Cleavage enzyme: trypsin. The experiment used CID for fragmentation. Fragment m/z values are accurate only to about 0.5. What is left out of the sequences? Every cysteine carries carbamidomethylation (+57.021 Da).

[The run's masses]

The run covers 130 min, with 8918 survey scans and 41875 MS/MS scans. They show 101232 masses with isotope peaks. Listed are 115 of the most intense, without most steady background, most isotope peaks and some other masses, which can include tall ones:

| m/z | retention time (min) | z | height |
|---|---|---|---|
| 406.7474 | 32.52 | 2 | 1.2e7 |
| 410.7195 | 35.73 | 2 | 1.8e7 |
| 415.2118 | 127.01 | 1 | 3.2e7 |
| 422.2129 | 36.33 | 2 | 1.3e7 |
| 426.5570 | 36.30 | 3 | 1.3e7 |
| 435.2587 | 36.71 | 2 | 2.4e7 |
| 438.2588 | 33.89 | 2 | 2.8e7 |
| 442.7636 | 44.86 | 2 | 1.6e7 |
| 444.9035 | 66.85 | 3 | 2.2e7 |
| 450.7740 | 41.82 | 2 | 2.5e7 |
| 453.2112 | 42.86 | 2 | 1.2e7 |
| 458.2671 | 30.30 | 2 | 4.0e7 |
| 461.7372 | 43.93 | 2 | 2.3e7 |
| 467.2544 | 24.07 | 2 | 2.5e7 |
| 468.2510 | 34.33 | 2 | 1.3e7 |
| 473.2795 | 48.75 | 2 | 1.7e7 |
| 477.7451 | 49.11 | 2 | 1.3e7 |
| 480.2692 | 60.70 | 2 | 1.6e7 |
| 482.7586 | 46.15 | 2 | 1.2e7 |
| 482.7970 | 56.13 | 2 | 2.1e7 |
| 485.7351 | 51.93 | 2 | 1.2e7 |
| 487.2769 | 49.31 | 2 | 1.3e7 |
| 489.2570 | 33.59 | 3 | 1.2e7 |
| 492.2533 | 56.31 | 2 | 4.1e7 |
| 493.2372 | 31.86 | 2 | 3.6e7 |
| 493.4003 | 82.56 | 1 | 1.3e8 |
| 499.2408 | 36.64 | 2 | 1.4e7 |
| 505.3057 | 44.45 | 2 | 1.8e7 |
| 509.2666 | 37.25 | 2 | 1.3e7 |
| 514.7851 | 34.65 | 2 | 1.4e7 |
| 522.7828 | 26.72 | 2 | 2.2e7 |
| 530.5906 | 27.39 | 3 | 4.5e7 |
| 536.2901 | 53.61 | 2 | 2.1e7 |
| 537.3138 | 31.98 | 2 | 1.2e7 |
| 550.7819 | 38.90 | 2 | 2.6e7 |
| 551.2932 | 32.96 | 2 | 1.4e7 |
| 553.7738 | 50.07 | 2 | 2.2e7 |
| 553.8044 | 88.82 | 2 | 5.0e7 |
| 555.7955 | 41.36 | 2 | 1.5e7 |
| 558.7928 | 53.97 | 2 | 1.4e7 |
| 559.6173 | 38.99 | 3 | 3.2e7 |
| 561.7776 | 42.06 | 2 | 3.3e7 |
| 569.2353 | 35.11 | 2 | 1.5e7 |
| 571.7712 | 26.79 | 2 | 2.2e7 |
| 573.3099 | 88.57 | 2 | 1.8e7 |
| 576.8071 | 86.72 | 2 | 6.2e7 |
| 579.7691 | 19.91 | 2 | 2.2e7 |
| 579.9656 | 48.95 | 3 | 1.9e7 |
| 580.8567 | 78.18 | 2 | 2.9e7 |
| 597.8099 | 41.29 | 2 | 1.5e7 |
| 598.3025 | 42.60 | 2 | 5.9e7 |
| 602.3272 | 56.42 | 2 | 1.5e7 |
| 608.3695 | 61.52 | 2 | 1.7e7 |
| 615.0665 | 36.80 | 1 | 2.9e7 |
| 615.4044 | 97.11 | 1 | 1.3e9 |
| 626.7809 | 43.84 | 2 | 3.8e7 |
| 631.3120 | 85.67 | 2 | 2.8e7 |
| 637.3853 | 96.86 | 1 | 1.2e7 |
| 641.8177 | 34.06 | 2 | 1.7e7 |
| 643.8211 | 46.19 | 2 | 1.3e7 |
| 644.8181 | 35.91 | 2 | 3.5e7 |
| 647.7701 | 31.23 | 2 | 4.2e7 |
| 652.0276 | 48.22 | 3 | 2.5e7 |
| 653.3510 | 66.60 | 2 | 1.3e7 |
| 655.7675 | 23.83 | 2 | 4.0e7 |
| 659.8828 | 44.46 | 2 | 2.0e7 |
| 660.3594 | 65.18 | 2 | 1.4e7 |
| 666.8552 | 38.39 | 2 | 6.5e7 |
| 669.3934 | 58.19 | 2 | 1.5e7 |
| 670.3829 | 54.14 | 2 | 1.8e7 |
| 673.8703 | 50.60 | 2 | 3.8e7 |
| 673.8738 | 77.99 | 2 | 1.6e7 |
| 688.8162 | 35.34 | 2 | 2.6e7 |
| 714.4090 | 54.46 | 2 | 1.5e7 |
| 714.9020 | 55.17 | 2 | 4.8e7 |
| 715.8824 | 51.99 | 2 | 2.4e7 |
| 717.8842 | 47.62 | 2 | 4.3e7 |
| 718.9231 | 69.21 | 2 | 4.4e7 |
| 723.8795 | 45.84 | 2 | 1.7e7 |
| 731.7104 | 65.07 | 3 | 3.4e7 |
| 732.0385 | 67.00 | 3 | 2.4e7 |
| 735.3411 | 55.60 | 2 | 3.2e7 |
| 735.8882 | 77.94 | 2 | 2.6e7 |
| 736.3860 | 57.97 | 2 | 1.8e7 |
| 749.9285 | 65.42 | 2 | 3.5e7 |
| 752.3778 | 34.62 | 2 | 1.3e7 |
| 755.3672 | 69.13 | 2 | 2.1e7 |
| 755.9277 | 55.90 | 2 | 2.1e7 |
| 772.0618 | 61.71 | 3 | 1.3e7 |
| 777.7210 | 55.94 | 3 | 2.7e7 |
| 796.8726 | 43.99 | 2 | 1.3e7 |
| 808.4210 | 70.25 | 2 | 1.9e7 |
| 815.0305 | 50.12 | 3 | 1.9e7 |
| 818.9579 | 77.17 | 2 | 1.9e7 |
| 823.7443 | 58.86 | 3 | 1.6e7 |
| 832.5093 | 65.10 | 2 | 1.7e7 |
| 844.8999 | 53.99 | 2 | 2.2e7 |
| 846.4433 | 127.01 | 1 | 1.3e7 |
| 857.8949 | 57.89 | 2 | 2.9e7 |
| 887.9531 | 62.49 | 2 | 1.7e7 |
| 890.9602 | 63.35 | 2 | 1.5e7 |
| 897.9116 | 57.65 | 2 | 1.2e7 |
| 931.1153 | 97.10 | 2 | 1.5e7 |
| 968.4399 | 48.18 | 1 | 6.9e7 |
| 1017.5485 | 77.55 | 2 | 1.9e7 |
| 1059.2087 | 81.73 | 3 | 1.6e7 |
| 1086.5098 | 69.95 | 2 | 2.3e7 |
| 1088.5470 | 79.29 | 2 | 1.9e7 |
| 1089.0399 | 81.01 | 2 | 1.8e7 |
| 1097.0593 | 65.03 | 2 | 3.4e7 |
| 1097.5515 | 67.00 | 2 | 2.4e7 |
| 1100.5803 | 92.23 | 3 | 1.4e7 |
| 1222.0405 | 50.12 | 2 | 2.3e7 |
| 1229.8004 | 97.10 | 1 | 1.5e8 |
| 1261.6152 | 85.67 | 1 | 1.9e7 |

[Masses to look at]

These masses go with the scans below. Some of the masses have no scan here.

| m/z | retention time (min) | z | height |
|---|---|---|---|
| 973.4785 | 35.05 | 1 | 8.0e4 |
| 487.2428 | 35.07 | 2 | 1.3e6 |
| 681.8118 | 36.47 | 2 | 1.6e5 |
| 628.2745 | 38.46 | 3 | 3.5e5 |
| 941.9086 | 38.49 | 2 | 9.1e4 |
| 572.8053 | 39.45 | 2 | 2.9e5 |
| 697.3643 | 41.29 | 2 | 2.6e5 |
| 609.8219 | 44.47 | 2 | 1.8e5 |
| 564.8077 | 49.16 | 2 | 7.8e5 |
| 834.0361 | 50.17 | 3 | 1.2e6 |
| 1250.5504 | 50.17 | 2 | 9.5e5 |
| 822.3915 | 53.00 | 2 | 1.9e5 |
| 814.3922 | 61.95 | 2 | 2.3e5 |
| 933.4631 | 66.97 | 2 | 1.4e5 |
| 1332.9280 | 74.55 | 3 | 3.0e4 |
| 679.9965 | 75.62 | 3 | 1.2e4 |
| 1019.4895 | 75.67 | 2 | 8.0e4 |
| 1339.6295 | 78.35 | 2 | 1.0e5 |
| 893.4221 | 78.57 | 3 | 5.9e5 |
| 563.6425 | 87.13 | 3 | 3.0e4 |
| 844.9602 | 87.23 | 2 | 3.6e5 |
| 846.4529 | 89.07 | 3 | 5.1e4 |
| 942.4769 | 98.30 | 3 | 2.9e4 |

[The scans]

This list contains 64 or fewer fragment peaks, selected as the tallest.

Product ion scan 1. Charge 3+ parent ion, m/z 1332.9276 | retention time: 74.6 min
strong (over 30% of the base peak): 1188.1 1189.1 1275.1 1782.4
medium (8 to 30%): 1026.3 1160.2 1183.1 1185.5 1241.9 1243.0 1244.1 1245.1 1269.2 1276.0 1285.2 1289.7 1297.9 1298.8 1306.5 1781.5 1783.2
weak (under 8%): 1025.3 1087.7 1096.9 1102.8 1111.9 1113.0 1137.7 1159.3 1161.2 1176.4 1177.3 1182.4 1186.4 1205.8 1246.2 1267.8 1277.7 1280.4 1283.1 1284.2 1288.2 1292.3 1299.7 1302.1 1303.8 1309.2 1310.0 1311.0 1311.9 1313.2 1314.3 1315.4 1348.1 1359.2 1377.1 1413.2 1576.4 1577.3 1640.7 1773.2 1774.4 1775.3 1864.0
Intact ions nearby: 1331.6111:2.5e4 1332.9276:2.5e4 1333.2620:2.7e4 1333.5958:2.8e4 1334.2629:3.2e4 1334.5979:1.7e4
Peptide candidates: {"SSPYPGQESLQQVIIFGDMGKDEMDGSNEYNNYQR": "90%"}
Peaks accounted for:
- y17++, 1026.3
- y20++, 1185.5
- y31+++, 1188.1
- y21++, 1241.9
- y32+++, 1243.0
- y33+++, 1275.1
- y22-H2O++, 1289.7
- y23++, 1348.1
- b25++, 1377.1
- y27++, 1576.4

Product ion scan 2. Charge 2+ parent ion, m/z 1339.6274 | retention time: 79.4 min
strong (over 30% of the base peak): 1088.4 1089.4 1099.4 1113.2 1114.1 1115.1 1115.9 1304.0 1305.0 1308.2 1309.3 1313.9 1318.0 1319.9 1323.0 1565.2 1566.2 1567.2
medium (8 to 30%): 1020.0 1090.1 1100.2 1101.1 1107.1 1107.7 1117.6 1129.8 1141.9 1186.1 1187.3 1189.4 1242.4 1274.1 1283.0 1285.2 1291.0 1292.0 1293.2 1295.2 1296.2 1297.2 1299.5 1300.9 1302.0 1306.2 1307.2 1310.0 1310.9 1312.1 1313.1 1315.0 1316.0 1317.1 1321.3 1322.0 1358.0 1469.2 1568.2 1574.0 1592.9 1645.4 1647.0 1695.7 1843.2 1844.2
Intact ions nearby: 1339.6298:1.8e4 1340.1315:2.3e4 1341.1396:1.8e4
Peptide candidates: {"WPLGWPVGGYPGPQGPYYCGVGADK": "70%", "WPIGWPVGGYPGPQGPYYCGVGADK": "20%"}
The sequence fits with Ile and with Leu.
Peaks accounted for, assuming the first:
- y10+, 1129.8
- y22++, 1141.9
- y15+, 1566.2
- y15+ isotope, 1567.2
- b16+, 1647.0
- y18+, 1843.2
- y18+ isotope, 1844.2

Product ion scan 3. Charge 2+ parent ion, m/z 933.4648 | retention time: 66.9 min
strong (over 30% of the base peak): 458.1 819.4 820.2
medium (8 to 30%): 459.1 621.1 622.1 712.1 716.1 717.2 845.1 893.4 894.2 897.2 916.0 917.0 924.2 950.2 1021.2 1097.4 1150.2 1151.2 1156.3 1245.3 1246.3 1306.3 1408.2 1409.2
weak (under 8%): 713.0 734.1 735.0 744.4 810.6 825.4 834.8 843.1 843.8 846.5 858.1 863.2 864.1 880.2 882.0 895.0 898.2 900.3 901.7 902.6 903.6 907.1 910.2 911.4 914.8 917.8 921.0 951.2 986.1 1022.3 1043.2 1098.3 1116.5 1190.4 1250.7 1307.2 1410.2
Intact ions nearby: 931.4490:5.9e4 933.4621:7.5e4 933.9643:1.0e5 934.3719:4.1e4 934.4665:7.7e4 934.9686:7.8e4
Peptide candidates: {"IDPSFGVEASELYPDVK": "99%"}
Peaks accounted for:
- y4+, 458.1
- y4+ isotope, 459.1
- y5+, 621.1
- y5+ isotope, 622.1
- b7+, 716.1
- y6+, 734.1
- y15++, 819.4
- b8+, 845.1
- y7+, 863.2
- y7+ isotope, 864.1
- b9+, 916.0
- b9+ isotope, 917.0
- precursor-H2O++, 924.2
- y8+, 950.2
- y8+ isotope, 951.2
- y9+, 1021.2
- y9+ isotope, 1022.3
- y10+, 1150.2
- b12+, 1245.3
- b12+ isotope, 1246.3
- y12+, 1306.3
- y12+ isotope, 1307.2
- b13+, 1408.2
- b13+ isotope, 1409.2

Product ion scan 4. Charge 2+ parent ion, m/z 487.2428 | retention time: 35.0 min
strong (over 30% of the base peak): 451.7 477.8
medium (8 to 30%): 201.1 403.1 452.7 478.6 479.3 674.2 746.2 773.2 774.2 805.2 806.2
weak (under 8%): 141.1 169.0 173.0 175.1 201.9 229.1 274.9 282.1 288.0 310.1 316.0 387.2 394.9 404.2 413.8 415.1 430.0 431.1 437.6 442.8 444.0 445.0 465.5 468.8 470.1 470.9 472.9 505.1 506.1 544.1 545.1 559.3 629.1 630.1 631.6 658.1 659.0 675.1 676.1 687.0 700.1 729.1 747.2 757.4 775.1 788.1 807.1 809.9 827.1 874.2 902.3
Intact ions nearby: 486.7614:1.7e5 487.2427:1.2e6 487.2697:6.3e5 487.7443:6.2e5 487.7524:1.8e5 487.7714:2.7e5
Peptide candidates: {"APFNAYYK": "99%"}
Peaks accounted for:
- b2+, 169.0
- a3+, 288.0
- y2+, 310.1
- b3+, 316.0
- y6++, 403.1
- b4+, 430.0
- y7++, 451.7
- precursor-H2O++, 477.8
- y4+, 544.1
- y5+, 658.1
- y5+ isotope, 659.0
- y6+, 805.2
- y6+ isotope, 806.2
- y7+, 902.3

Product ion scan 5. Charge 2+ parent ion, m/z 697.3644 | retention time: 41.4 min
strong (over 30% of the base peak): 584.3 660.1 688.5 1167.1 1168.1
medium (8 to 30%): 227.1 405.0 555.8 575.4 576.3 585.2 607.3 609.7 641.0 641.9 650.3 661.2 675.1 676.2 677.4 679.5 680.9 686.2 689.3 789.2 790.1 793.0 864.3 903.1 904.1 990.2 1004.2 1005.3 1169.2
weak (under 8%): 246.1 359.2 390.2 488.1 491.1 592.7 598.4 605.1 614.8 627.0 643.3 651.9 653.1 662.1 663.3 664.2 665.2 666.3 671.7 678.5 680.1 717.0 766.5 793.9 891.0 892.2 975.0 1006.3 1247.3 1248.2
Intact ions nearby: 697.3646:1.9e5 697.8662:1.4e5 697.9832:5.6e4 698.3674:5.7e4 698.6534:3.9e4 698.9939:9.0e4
Peptide candidates: {"LIYTNEN[Deamidated]GEIVK": "95%"}
Peaks accounted for:
- b2+, 227.1
- y2+, 246.1
- y3+, 359.2
- b3+, 390.2
- y4+, 488.1
- b4+, 491.1
- y10++, 584.3
- b5+, 605.1
- y11++, 641.0
- y6+, 660.1
- y6+ isotope, 661.2
- precursor-H2O++, 688.5
- y7+, 789.2
- y8+, 903.1
- y8+ isotope, 904.1
- y9+, 1004.2
- y9+ isotope, 1005.3
- y10+, 1167.1
- y10+ isotope, 1168.1
- b11+, 1247.3
- b11+ isotope, 1248.2

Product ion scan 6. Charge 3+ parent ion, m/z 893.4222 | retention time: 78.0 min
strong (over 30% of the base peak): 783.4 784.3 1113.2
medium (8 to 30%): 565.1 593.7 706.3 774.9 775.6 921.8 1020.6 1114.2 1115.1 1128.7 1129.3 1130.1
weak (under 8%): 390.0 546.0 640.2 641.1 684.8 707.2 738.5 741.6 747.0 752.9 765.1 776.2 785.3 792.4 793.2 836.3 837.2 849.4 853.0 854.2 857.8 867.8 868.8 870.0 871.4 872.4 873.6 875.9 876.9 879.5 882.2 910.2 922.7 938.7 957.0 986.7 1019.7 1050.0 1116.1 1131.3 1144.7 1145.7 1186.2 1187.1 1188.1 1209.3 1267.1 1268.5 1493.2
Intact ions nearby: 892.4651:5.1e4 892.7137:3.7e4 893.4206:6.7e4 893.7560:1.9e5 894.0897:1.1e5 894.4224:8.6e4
Peptide candidates: {"WPLGWPVGGYPGPQGPYYCGVGADK": "70%", "WPIGWPVGGYPGPQGPYYCGVGADK": "20%"}
The sequence fits with Ile and with Leu.
Peaks accounted for, assuming the first:
- y4+, 390.0
- y6+, 546.0
- y10++, 565.1
- y11++, 593.7
- b5+, 640.2
- b5+ isotope, 641.1
- y7+ or y13++, 706.3
- b15++, 775.6
- y15++, 783.4
- b7+, 836.3
- b7+ isotope, 837.2
- y18++, 921.8
- y21++ or b10+, 1113.2
- y10+, 1129.3
- y11+, 1186.2
- y11+ isotope, 1187.1

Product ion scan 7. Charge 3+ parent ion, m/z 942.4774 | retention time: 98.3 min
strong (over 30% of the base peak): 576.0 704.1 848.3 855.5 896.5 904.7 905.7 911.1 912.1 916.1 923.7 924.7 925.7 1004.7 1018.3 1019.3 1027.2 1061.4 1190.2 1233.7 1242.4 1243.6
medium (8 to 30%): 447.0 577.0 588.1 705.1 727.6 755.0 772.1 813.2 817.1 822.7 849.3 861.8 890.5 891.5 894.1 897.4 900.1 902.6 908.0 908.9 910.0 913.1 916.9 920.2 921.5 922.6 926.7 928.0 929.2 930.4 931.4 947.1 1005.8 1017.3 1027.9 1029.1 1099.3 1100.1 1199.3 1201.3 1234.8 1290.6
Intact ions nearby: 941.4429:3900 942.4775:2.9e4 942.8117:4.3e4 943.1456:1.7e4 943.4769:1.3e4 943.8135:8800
Peptide candidates: {"DLISDNNPMVVANAVAALAEIQENSAR": "90%"}
Peaks accounted for:
- y4+, 447.0
- y5+, 576.0
- y5+ isotope, 577.0
- y6+, 704.1
- y6+ isotope, 705.1
- b14++, 727.6
- b7+, 772.1
- b16++, 813.2
- y7+, 817.1
- b17++, 848.3
- b18++, 904.7
- y8-NH3+, 929.2
- b19-H2O++, 931.4
- b20++, 1004.7
- y9+, 1017.3
- y20++, 1027.2
- b21++, 1061.4
- b10+, 1099.3
- b23++, 1190.2
- y23++, 1199.3
- y11+, 1201.3
- y24++, 1242.4

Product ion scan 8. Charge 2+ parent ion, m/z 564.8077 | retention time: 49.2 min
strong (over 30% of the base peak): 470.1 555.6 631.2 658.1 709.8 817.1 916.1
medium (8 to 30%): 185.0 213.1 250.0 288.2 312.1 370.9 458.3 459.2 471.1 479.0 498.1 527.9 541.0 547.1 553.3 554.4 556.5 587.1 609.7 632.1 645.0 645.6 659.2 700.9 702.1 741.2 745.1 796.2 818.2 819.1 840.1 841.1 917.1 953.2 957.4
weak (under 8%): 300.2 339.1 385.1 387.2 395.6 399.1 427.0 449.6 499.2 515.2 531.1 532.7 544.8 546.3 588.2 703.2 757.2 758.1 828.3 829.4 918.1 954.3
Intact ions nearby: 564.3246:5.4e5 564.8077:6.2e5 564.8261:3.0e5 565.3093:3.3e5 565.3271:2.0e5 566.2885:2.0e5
Peptide candidates: {"VLVDAPDMIR": "99%"}
Peaks accounted for:
- a2+, 185.0
- b2+, 213.1
- y2+, 288.2
- b3+, 312.1
- a4+, 399.1
- b4+, 427.0
- b5+, 498.1
- b5+ isotope, 499.2
- y9++, 515.2
- precursor-H2O++, 555.6
- y5+, 631.2
- y5+ isotope, 632.1
- y6+, 702.1
- y6+ isotope, 703.2
- y7+, 817.1
- y7+ isotope, 818.2
- y8+, 916.1
- y8+ isotope, 917.1

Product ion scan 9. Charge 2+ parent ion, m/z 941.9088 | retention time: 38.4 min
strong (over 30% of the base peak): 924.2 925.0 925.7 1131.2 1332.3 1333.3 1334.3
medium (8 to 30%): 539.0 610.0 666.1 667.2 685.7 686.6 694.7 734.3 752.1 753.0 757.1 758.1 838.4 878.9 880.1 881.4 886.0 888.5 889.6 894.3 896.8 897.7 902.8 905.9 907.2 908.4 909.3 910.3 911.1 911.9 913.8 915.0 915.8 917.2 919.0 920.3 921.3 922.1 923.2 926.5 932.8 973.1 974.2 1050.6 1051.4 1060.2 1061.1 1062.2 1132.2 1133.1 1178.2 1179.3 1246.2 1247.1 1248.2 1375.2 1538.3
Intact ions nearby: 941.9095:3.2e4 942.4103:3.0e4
Peptide candidates: {"KSEYEDASSEFASGYGR": "99%"}
Peaks accounted for:
- y5+, 539.0
- y6+, 610.0
- b6+, 752.1
- b6+ isotope, 753.0
- y7+, 757.1
- y8+, 886.0
- b8+, 910.3
- b8+ isotope, 911.1
- precursor-H2O++, 932.8
- y9+, 973.1
- y10+, 1060.2
- y10+ isotope, 1061.1
- y11+, 1131.2
- y11+ isotope, 1132.2
- y12+, 1246.2
- y12+ isotope, 1247.1
- y13+, 1375.2
- y14+, 1538.3

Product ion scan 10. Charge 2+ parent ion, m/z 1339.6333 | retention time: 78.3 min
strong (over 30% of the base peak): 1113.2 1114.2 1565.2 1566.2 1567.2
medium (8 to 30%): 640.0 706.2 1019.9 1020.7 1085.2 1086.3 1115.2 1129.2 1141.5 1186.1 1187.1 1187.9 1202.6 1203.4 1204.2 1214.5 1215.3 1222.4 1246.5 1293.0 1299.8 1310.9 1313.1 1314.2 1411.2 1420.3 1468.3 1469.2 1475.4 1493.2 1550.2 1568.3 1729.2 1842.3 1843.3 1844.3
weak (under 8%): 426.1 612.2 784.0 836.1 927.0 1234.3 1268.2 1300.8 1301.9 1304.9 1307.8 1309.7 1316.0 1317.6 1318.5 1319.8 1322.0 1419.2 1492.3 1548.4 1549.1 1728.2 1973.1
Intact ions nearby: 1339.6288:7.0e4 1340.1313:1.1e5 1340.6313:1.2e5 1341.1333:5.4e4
Peptide candidates: {"WPLGWPVGGYPGPQGPYYCGVGADK": "75%", "WPIGWPVGGYPGPQGPYYCGVGADK": "25%"}
The sequence fits with Ile and with Leu.
Peaks accounted for, assuming the first:
- a4+, 426.1
- a5+, 612.2
- b5+, 640.0
- y7+ or y13++, 706.2
- b7+, 836.1
- y20++, 1019.9
- a10+, 1085.2
- b10+, 1113.2
- b10+ isotope, 1114.2
- y10+, 1129.2
- y22++, 1141.5
- y11+, 1186.1
- y11+ isotope, 1187.1
- y24++, 1246.5
- y13+, 1411.2
- y14+, 1468.3
- y14+ isotope, 1469.2
- b14-NH3+, 1475.4
- b14+, 1492.3
- y15-NH3+, 1548.4

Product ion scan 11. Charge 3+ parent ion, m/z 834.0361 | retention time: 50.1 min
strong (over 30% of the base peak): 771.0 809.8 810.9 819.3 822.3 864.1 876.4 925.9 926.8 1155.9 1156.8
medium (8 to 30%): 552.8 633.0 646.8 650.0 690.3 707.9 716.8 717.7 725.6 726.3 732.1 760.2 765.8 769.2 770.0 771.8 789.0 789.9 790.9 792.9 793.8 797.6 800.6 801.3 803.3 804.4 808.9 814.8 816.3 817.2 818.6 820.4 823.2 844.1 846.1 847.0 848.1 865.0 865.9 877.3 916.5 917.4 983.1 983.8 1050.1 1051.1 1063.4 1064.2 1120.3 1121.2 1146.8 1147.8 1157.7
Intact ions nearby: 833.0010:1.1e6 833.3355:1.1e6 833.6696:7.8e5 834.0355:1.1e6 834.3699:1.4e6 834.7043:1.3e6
Peptide candidates: {"WLATDKEPYSTSASVDVDCNANG": "99%"}
Peaks accounted for:
- y6+, 650.0
- b12++, 690.3
- b15-H2O++, 809.8
- b15++, 819.3
- y8+, 864.1
- y8+ isotope, 865.0
- b16++, 876.4
- b17++, 925.9
- b21++, 1155.9

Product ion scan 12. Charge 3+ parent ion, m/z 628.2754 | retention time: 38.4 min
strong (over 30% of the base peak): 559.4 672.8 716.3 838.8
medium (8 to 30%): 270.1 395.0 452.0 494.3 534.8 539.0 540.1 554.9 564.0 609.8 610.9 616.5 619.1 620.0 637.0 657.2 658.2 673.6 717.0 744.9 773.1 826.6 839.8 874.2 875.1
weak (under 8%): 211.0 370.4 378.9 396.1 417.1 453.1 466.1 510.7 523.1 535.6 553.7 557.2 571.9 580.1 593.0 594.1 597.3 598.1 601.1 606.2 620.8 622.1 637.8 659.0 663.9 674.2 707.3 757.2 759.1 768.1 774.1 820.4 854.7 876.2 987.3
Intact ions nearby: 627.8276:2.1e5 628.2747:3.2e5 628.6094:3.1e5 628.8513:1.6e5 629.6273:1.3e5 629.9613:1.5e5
Peptide candidates: {"KSEYEDASSEFASGYGR": "99%"}
Peaks accounted for:
- y5++, 270.1
- y7++, 378.9
- y3+, 395.0
- y4+, 452.0
- y4+ isotope, 453.1
- y5+, 539.0
- y5+ isotope, 540.1
- b10++, 564.0
- y6-NH3+, 593.0
- b5-H2O+, 619.1
- b5+ or b11++, 637.0
- b12++, 672.8
- b13++, 716.3
- b14++, 744.9
- y7+, 757.2
- b15++, 826.6
- b16++, 854.7

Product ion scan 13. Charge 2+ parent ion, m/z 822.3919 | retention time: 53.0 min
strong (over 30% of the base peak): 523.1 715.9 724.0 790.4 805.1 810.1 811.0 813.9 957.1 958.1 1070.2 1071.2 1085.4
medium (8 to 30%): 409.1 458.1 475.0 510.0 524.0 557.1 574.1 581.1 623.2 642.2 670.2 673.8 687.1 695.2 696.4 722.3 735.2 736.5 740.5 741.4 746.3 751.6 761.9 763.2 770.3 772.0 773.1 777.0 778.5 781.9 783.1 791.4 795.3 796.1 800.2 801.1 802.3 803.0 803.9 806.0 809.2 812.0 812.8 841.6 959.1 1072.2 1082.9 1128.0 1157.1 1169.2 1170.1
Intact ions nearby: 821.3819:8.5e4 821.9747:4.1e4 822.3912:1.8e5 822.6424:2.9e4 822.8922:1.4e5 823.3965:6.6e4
Peptide candidates: {"VNNM[Oxidation]VLFDNATFDK": "99%"}
Peaks accounted for:
- y3+, 409.1
- b4+, 475.0
- y4+, 510.0
- b5-NH3+, 557.1
- b5+, 574.1
- y5+, 581.1
- b6-NH3+, 670.2
- b6+, 687.1
- y6+, 695.2
- y12++, 715.9
- y7+, 810.1
- y8+, 957.1
- y8+ isotope, 958.1
- y9+, 1070.2
- y9+ isotope, 1071.2
- y10+, 1169.2

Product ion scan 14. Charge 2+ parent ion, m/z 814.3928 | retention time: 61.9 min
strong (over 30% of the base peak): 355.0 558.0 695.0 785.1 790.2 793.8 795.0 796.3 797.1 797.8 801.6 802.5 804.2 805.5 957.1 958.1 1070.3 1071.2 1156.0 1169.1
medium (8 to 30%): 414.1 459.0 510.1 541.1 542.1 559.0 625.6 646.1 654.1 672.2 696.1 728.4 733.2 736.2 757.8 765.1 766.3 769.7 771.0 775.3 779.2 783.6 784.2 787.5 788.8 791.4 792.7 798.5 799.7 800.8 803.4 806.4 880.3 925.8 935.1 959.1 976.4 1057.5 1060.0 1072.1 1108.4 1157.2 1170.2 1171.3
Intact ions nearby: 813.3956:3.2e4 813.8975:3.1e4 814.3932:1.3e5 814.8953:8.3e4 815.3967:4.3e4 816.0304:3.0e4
Against scan 13, this peptide measures about 16.00 Da lighter. Shared peaks include that scan's y4+, y6+, y8+ and y9+. Moved by the same mass: that scan's b4+ to 459.0, b5+ to 558.0.
Peptide candidates: {"VNNMVLFDNATFDK": "90%"}
Peaks accounted for:
- b4+, 459.0
- y4+, 510.1
- b5-NH3+, 541.1
- b5+, 558.0
- b6-NH3+, 654.1
- y6+, 695.0
- y6+ isotope, 696.1
- precursor-H2O++, 805.5
- y8+, 957.1
- y8+ isotope, 958.1
- y9+, 1070.3
- y9+ isotope, 1071.2

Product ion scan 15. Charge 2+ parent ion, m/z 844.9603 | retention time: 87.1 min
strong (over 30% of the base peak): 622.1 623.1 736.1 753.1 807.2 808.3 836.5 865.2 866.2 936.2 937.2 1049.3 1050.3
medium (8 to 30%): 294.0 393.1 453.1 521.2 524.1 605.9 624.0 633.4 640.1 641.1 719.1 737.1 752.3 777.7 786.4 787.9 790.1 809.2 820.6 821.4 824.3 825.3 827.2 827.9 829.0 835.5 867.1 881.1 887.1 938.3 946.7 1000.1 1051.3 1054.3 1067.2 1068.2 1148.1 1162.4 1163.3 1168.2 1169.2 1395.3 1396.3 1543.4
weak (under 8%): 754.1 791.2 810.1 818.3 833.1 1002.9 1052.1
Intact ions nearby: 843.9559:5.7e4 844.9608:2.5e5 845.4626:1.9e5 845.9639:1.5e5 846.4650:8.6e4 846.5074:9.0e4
Peptide candidates: {"ANINNLLAGWTQVFK": "99%"}
Peaks accounted for:
- y2+, 294.0
- y3+, 393.1
- y4+, 521.2
- y5+, 622.1
- b6+, 640.1
- b6+ isotope, 641.1
- b7-NH3+, 736.1
- b7-NH3+ isotope, 737.1
- y13++, 752.3
- b7+, 753.1
- b7+ isotope, 754.1
- y6-H2O+, 790.1
- b8-NH3+, 807.2
- y6+, 808.3
- y6+ isotope, 809.2
- b8+, 824.3
- y7+, 865.2
- y7+ isotope, 866.2
- y8+, 936.2
- y9+, 1049.3
- b10+, 1067.2
- b10+ isotope, 1068.2
- y10+, 1162.4
- b11+, 1168.2
- b11+ isotope, 1169.2

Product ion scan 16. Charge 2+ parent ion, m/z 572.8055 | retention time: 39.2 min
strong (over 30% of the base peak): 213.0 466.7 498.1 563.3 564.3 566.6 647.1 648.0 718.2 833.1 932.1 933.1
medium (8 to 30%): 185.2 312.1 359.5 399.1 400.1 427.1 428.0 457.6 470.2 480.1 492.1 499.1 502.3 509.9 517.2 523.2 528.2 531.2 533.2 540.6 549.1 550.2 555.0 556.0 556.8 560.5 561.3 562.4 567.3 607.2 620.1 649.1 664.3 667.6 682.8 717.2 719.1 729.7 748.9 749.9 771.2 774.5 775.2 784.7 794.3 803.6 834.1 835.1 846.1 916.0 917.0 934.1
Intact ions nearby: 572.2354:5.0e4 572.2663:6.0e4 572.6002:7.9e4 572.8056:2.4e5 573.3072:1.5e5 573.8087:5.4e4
Compared with scan 8, the neutral mass is about 16.00 Da heavier. Shared peaks include that scan's b2+, b3+, b4+ and b5+. Shifted by that mass, divided by the ion's charge: scan 8's y5+ to 647.1, y6+ to 718.2, y7+ to 833.1, y8+ to 932.1, y9++ to 523.2.
Peptide candidates: {"VLVDAPDM[Oxidation]IR": "99%"}
Peaks accounted for:
- b2+, 213.0
- b3+, 312.1
- y6++, 359.5
- a4+, 399.1
- b4+, 427.1
- b4+ isotope, 428.0
- y8++, 466.7
- b5-H2O+, 480.1
- b5+, 498.1
- b5+ isotope, 499.1
- y9++, 523.2
- y4+, 550.2
- precursor-H2O++, 563.3
- y5+, 647.1
- y5+ isotope, 648.0
- y6+, 718.2
- y6+ isotope, 719.1
- y7+, 833.1
- y7+ isotope, 834.1
- y8+, 932.1
- y8+ isotope, 933.1

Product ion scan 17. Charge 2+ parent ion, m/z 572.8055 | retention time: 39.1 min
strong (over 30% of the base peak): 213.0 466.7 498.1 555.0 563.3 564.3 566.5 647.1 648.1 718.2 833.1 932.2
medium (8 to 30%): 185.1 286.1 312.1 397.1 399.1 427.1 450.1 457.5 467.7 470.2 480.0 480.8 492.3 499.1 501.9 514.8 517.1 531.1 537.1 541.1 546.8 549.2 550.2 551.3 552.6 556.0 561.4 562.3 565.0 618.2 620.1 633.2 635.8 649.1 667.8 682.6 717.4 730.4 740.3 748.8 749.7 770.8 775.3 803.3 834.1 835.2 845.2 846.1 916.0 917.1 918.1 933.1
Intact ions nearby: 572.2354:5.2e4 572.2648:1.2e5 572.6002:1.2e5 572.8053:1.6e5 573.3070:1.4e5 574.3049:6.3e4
Same precursor as scan 16 and at about the same time. Shared peaks include that scan's b3+, b4+, b5+, y5+, y6+, y7+, y8+ and y8++.
Peptide candidates: {"VLVDAPDM[Oxidation]IR": "95%"}
Peaks accounted for:
- b2+, 213.0
- b3+, 312.1
- a4+, 399.1
- b4+, 427.1
- y8++, 466.7
- b5+, 498.1
- precursor-H2O++, 563.3
- y5+, 647.1
- y5+ isotope, 648.1
- y6+, 718.2
- y7+, 833.1
- y7+ isotope, 834.1
- y8+, 932.2
- y8+ isotope, 933.1

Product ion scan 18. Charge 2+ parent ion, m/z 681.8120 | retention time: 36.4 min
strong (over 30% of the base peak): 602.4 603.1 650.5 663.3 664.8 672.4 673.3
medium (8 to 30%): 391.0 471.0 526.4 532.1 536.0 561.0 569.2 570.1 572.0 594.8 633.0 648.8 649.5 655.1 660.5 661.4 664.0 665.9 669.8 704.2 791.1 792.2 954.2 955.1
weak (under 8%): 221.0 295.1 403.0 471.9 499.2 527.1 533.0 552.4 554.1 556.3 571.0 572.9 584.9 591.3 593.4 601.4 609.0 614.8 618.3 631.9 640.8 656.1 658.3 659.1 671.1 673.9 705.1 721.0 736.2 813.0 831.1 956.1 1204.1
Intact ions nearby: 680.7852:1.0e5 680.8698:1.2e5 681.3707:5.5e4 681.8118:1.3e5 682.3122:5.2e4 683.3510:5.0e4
Peptide candidates: {"SASYYSTAELDR": "99%"}
Peaks accounted for:
- b4-H2O+, 391.0
- y3+, 403.0
- y4+, 532.1
- y4+ isotope, 533.0
- b5-H2O+, 554.1
- b5+, 572.0
- b5+ isotope, 572.9
- y10++, 602.4
- y5+, 603.1
- b6+, 659.1
- precursor-H2O++, 672.4
- y6+, 704.2
- y7+, 791.1
- b8+, 831.1
- y8+, 954.2
- y8+ isotope, 955.1

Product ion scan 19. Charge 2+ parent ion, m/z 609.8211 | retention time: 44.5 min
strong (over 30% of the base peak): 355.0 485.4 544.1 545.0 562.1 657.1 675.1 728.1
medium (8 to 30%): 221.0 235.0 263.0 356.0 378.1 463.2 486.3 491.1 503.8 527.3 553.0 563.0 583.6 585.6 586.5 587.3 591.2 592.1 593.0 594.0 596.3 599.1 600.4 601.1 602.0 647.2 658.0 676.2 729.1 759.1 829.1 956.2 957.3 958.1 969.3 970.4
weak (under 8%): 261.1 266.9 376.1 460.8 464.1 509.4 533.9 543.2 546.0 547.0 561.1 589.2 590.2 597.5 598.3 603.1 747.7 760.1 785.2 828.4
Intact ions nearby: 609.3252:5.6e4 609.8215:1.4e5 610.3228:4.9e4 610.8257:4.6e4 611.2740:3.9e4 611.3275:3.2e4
Peptide candidates: {"YVDIAIPAN[Deamidated]NK": "85%", "YVDIAIPANN[Deamidated]K": "15%"}
Localization is not certain.
Peaks accounted for, assuming the first:
- a2+, 235.0
- y2+, 261.1
- b2+, 263.0
- y3+, 376.1
- b3+, 378.1
- b4+, 491.1
- y5+, 544.1
- y5+ isotope, 545.0
- b5+, 562.1
- b5+ isotope, 563.0
- a6+, 647.2
- y6+, 657.1
- y6+ isotope, 658.0
- b6+, 675.1
- b6+ isotope, 676.2
- y7+, 728.1
- y9+, 956.2

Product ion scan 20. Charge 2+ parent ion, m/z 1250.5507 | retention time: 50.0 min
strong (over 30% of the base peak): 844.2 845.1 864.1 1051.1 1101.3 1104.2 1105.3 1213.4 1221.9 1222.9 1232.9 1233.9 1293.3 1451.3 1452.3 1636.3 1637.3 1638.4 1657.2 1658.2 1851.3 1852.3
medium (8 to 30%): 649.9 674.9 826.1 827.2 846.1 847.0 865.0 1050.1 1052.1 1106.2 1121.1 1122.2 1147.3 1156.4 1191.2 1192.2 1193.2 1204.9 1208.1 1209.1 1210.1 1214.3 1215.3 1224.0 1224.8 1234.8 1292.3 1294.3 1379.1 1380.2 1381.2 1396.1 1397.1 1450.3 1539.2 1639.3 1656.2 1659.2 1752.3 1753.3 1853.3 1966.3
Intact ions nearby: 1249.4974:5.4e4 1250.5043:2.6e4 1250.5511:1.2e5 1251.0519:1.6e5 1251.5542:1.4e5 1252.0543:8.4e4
Peptide candidates: {"WLATDKEPYSTSASVDVDCNANG": "99%"}
Peaks accounted for:
- y6+, 649.9
- b7-H2O+, 826.1
- b7+, 844.2
- y8+, 864.1
- y8+ isotope, 865.0
- y10+, 1050.1
- y21++, 1101.3
- b9+, 1104.2
- y11+, 1121.1
- y11+ isotope, 1122.2
- b10+ or y12-NH3+, 1191.2
- y12+, 1208.1
- b11+, 1292.3
- y14+, 1396.1
- b13+, 1450.3
- b15+, 1636.3

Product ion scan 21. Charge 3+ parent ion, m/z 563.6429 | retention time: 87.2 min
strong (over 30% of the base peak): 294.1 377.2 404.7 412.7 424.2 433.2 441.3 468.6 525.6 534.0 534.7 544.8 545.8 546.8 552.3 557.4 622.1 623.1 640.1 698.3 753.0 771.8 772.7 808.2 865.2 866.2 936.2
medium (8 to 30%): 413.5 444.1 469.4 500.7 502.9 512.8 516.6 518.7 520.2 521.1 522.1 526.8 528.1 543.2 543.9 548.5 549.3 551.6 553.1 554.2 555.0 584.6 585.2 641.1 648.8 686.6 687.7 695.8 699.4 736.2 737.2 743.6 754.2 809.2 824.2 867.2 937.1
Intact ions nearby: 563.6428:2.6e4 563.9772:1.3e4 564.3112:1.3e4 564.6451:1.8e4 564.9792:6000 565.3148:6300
The same neutral mass as scan 15, in a different charge state and at about the same time. Recurring here: that scan's b6+, b8+, y2+, y4+, y5+, y6+, y7+ and y8+.
Peptide candidates: {"ANINNLLAGWTQVFK": "99%"}
Peaks accounted for:
- y2+, 294.1
- b7++, 377.2
- b8++, 412.7
- y7++, 433.2
- b9++, 441.3
- y8++, 468.6
- y4+, 521.1
- b10++, 534.0
- precursor-H2O+++, 557.4
- b11++, 584.6
- y5+, 622.1
- b6+, 640.1
- b6+ isotope, 641.1
- b12++, 648.8
- y12++, 695.8
- b13++, 698.3
- b14++, 771.8
- y6+, 808.2
- b8+, 824.2
- y7+, 865.2
- y7+ isotope, 866.2
- y8+, 936.2
- y8+ isotope, 937.1

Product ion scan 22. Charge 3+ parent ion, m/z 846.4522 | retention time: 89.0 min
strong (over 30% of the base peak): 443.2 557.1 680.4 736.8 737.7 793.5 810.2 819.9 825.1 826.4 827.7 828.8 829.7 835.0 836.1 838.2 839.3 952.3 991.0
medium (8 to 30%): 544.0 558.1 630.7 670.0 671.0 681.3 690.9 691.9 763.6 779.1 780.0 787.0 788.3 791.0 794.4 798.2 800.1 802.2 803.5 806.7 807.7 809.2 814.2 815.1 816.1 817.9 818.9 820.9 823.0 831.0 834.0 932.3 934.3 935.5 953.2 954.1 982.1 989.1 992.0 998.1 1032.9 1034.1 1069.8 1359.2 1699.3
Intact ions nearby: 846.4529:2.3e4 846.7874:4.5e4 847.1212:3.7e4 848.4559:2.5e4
Peptide candidates: {"ALMDINENPVYVLLNPAINPAQK": "90%"}
Peaks accounted for:
- y4+, 443.2
- b5+, 544.0
- y5+, 557.1
- b11++, 630.7
- y6+, 670.0
- b12++, 680.4
- b13++, 736.8
- b7+, 787.0
- b14++, 793.5
- y8+, 838.2
- b17++ or y9-H2O+, 934.3
- y9+, 952.3
- y9+ isotope, 953.2
- b18-H2O++, 982.1
- b18++, 991.0

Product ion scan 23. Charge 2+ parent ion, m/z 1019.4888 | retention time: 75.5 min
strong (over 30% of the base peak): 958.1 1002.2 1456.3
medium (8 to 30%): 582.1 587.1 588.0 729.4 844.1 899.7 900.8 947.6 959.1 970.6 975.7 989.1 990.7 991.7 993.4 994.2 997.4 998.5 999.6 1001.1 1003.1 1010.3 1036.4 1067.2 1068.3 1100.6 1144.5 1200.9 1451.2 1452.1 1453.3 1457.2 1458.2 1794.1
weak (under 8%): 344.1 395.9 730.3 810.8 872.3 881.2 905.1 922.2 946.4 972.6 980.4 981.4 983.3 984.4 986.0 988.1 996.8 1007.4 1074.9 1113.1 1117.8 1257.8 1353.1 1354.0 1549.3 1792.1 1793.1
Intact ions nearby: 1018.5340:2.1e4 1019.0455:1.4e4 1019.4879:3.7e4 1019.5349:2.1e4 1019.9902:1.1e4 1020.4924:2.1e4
Peptide candidates: {"[Gln->pyro-Glu]-QNLGWPYEPFHVPEDVK": "99%"}
Peaks accounted for:
- y3-NH3+, 344.1
- b4+, 395.9
- b5+, 582.1
- y5+, 587.1
- b16++, 946.4
- precursor-H2O++, 1010.3
- y9+, 1067.2
- y12+, 1456.3
- y12+ isotope, 1457.2

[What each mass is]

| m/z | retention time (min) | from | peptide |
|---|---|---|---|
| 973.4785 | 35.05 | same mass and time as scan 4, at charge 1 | APFNAYYK |
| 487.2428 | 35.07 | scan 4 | APFNAYYK |
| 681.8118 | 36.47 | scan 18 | SASYYSTAELDR |
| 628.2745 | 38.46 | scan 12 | KSEYEDASSEFASGYGR |
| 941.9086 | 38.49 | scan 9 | KSEYEDASSEFASGYGR |
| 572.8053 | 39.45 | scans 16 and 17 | VLVDAPDM[Oxidation]IR |
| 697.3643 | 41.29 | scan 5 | LIYTNEN[Deamidated]GEIVK |
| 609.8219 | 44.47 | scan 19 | YVDIAIPAN[Deamidated]NK (site uncertain) |
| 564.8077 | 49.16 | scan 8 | VLVDAPDMIR |
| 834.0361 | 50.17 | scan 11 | WLATDKEPYSTSASVDVDCNANG |
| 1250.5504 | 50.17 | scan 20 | WLATDKEPYSTSASVDVDCNANG |
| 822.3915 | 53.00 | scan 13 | VNNM[Oxidation]VLFDNATFDK |
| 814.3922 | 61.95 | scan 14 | VNNMVLFDNATFDK |
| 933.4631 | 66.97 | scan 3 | IDPSFGVEASELYPDVK |
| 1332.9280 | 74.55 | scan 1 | SSPYPGQESLQQVIIFGDMGKDEMDGSNEYNNYQR |
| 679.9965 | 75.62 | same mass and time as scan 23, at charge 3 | [Gln->pyro-Glu]-QNLGWPYEPFHVPEDVK |
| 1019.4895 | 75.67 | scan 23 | [Gln->pyro-Glu]-QNLGWPYEPFHVPEDVK |
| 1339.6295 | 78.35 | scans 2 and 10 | WPLGWPVGGYPGPQGPYYCGVGADK (I or L uncertain) |
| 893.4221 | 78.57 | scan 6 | WPLGWPVGGYPGPQGPYYCGVGADK (I or L uncertain) |
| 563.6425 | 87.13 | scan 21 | ANINNLLAGWTQVFK |
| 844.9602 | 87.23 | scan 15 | ANINNLLAGWTQVFK |
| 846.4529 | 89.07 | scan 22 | ALMDINENPVYVLLNPAINPAQK |
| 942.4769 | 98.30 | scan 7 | DLISDNNPMVVANAVAALAEIQENSAR |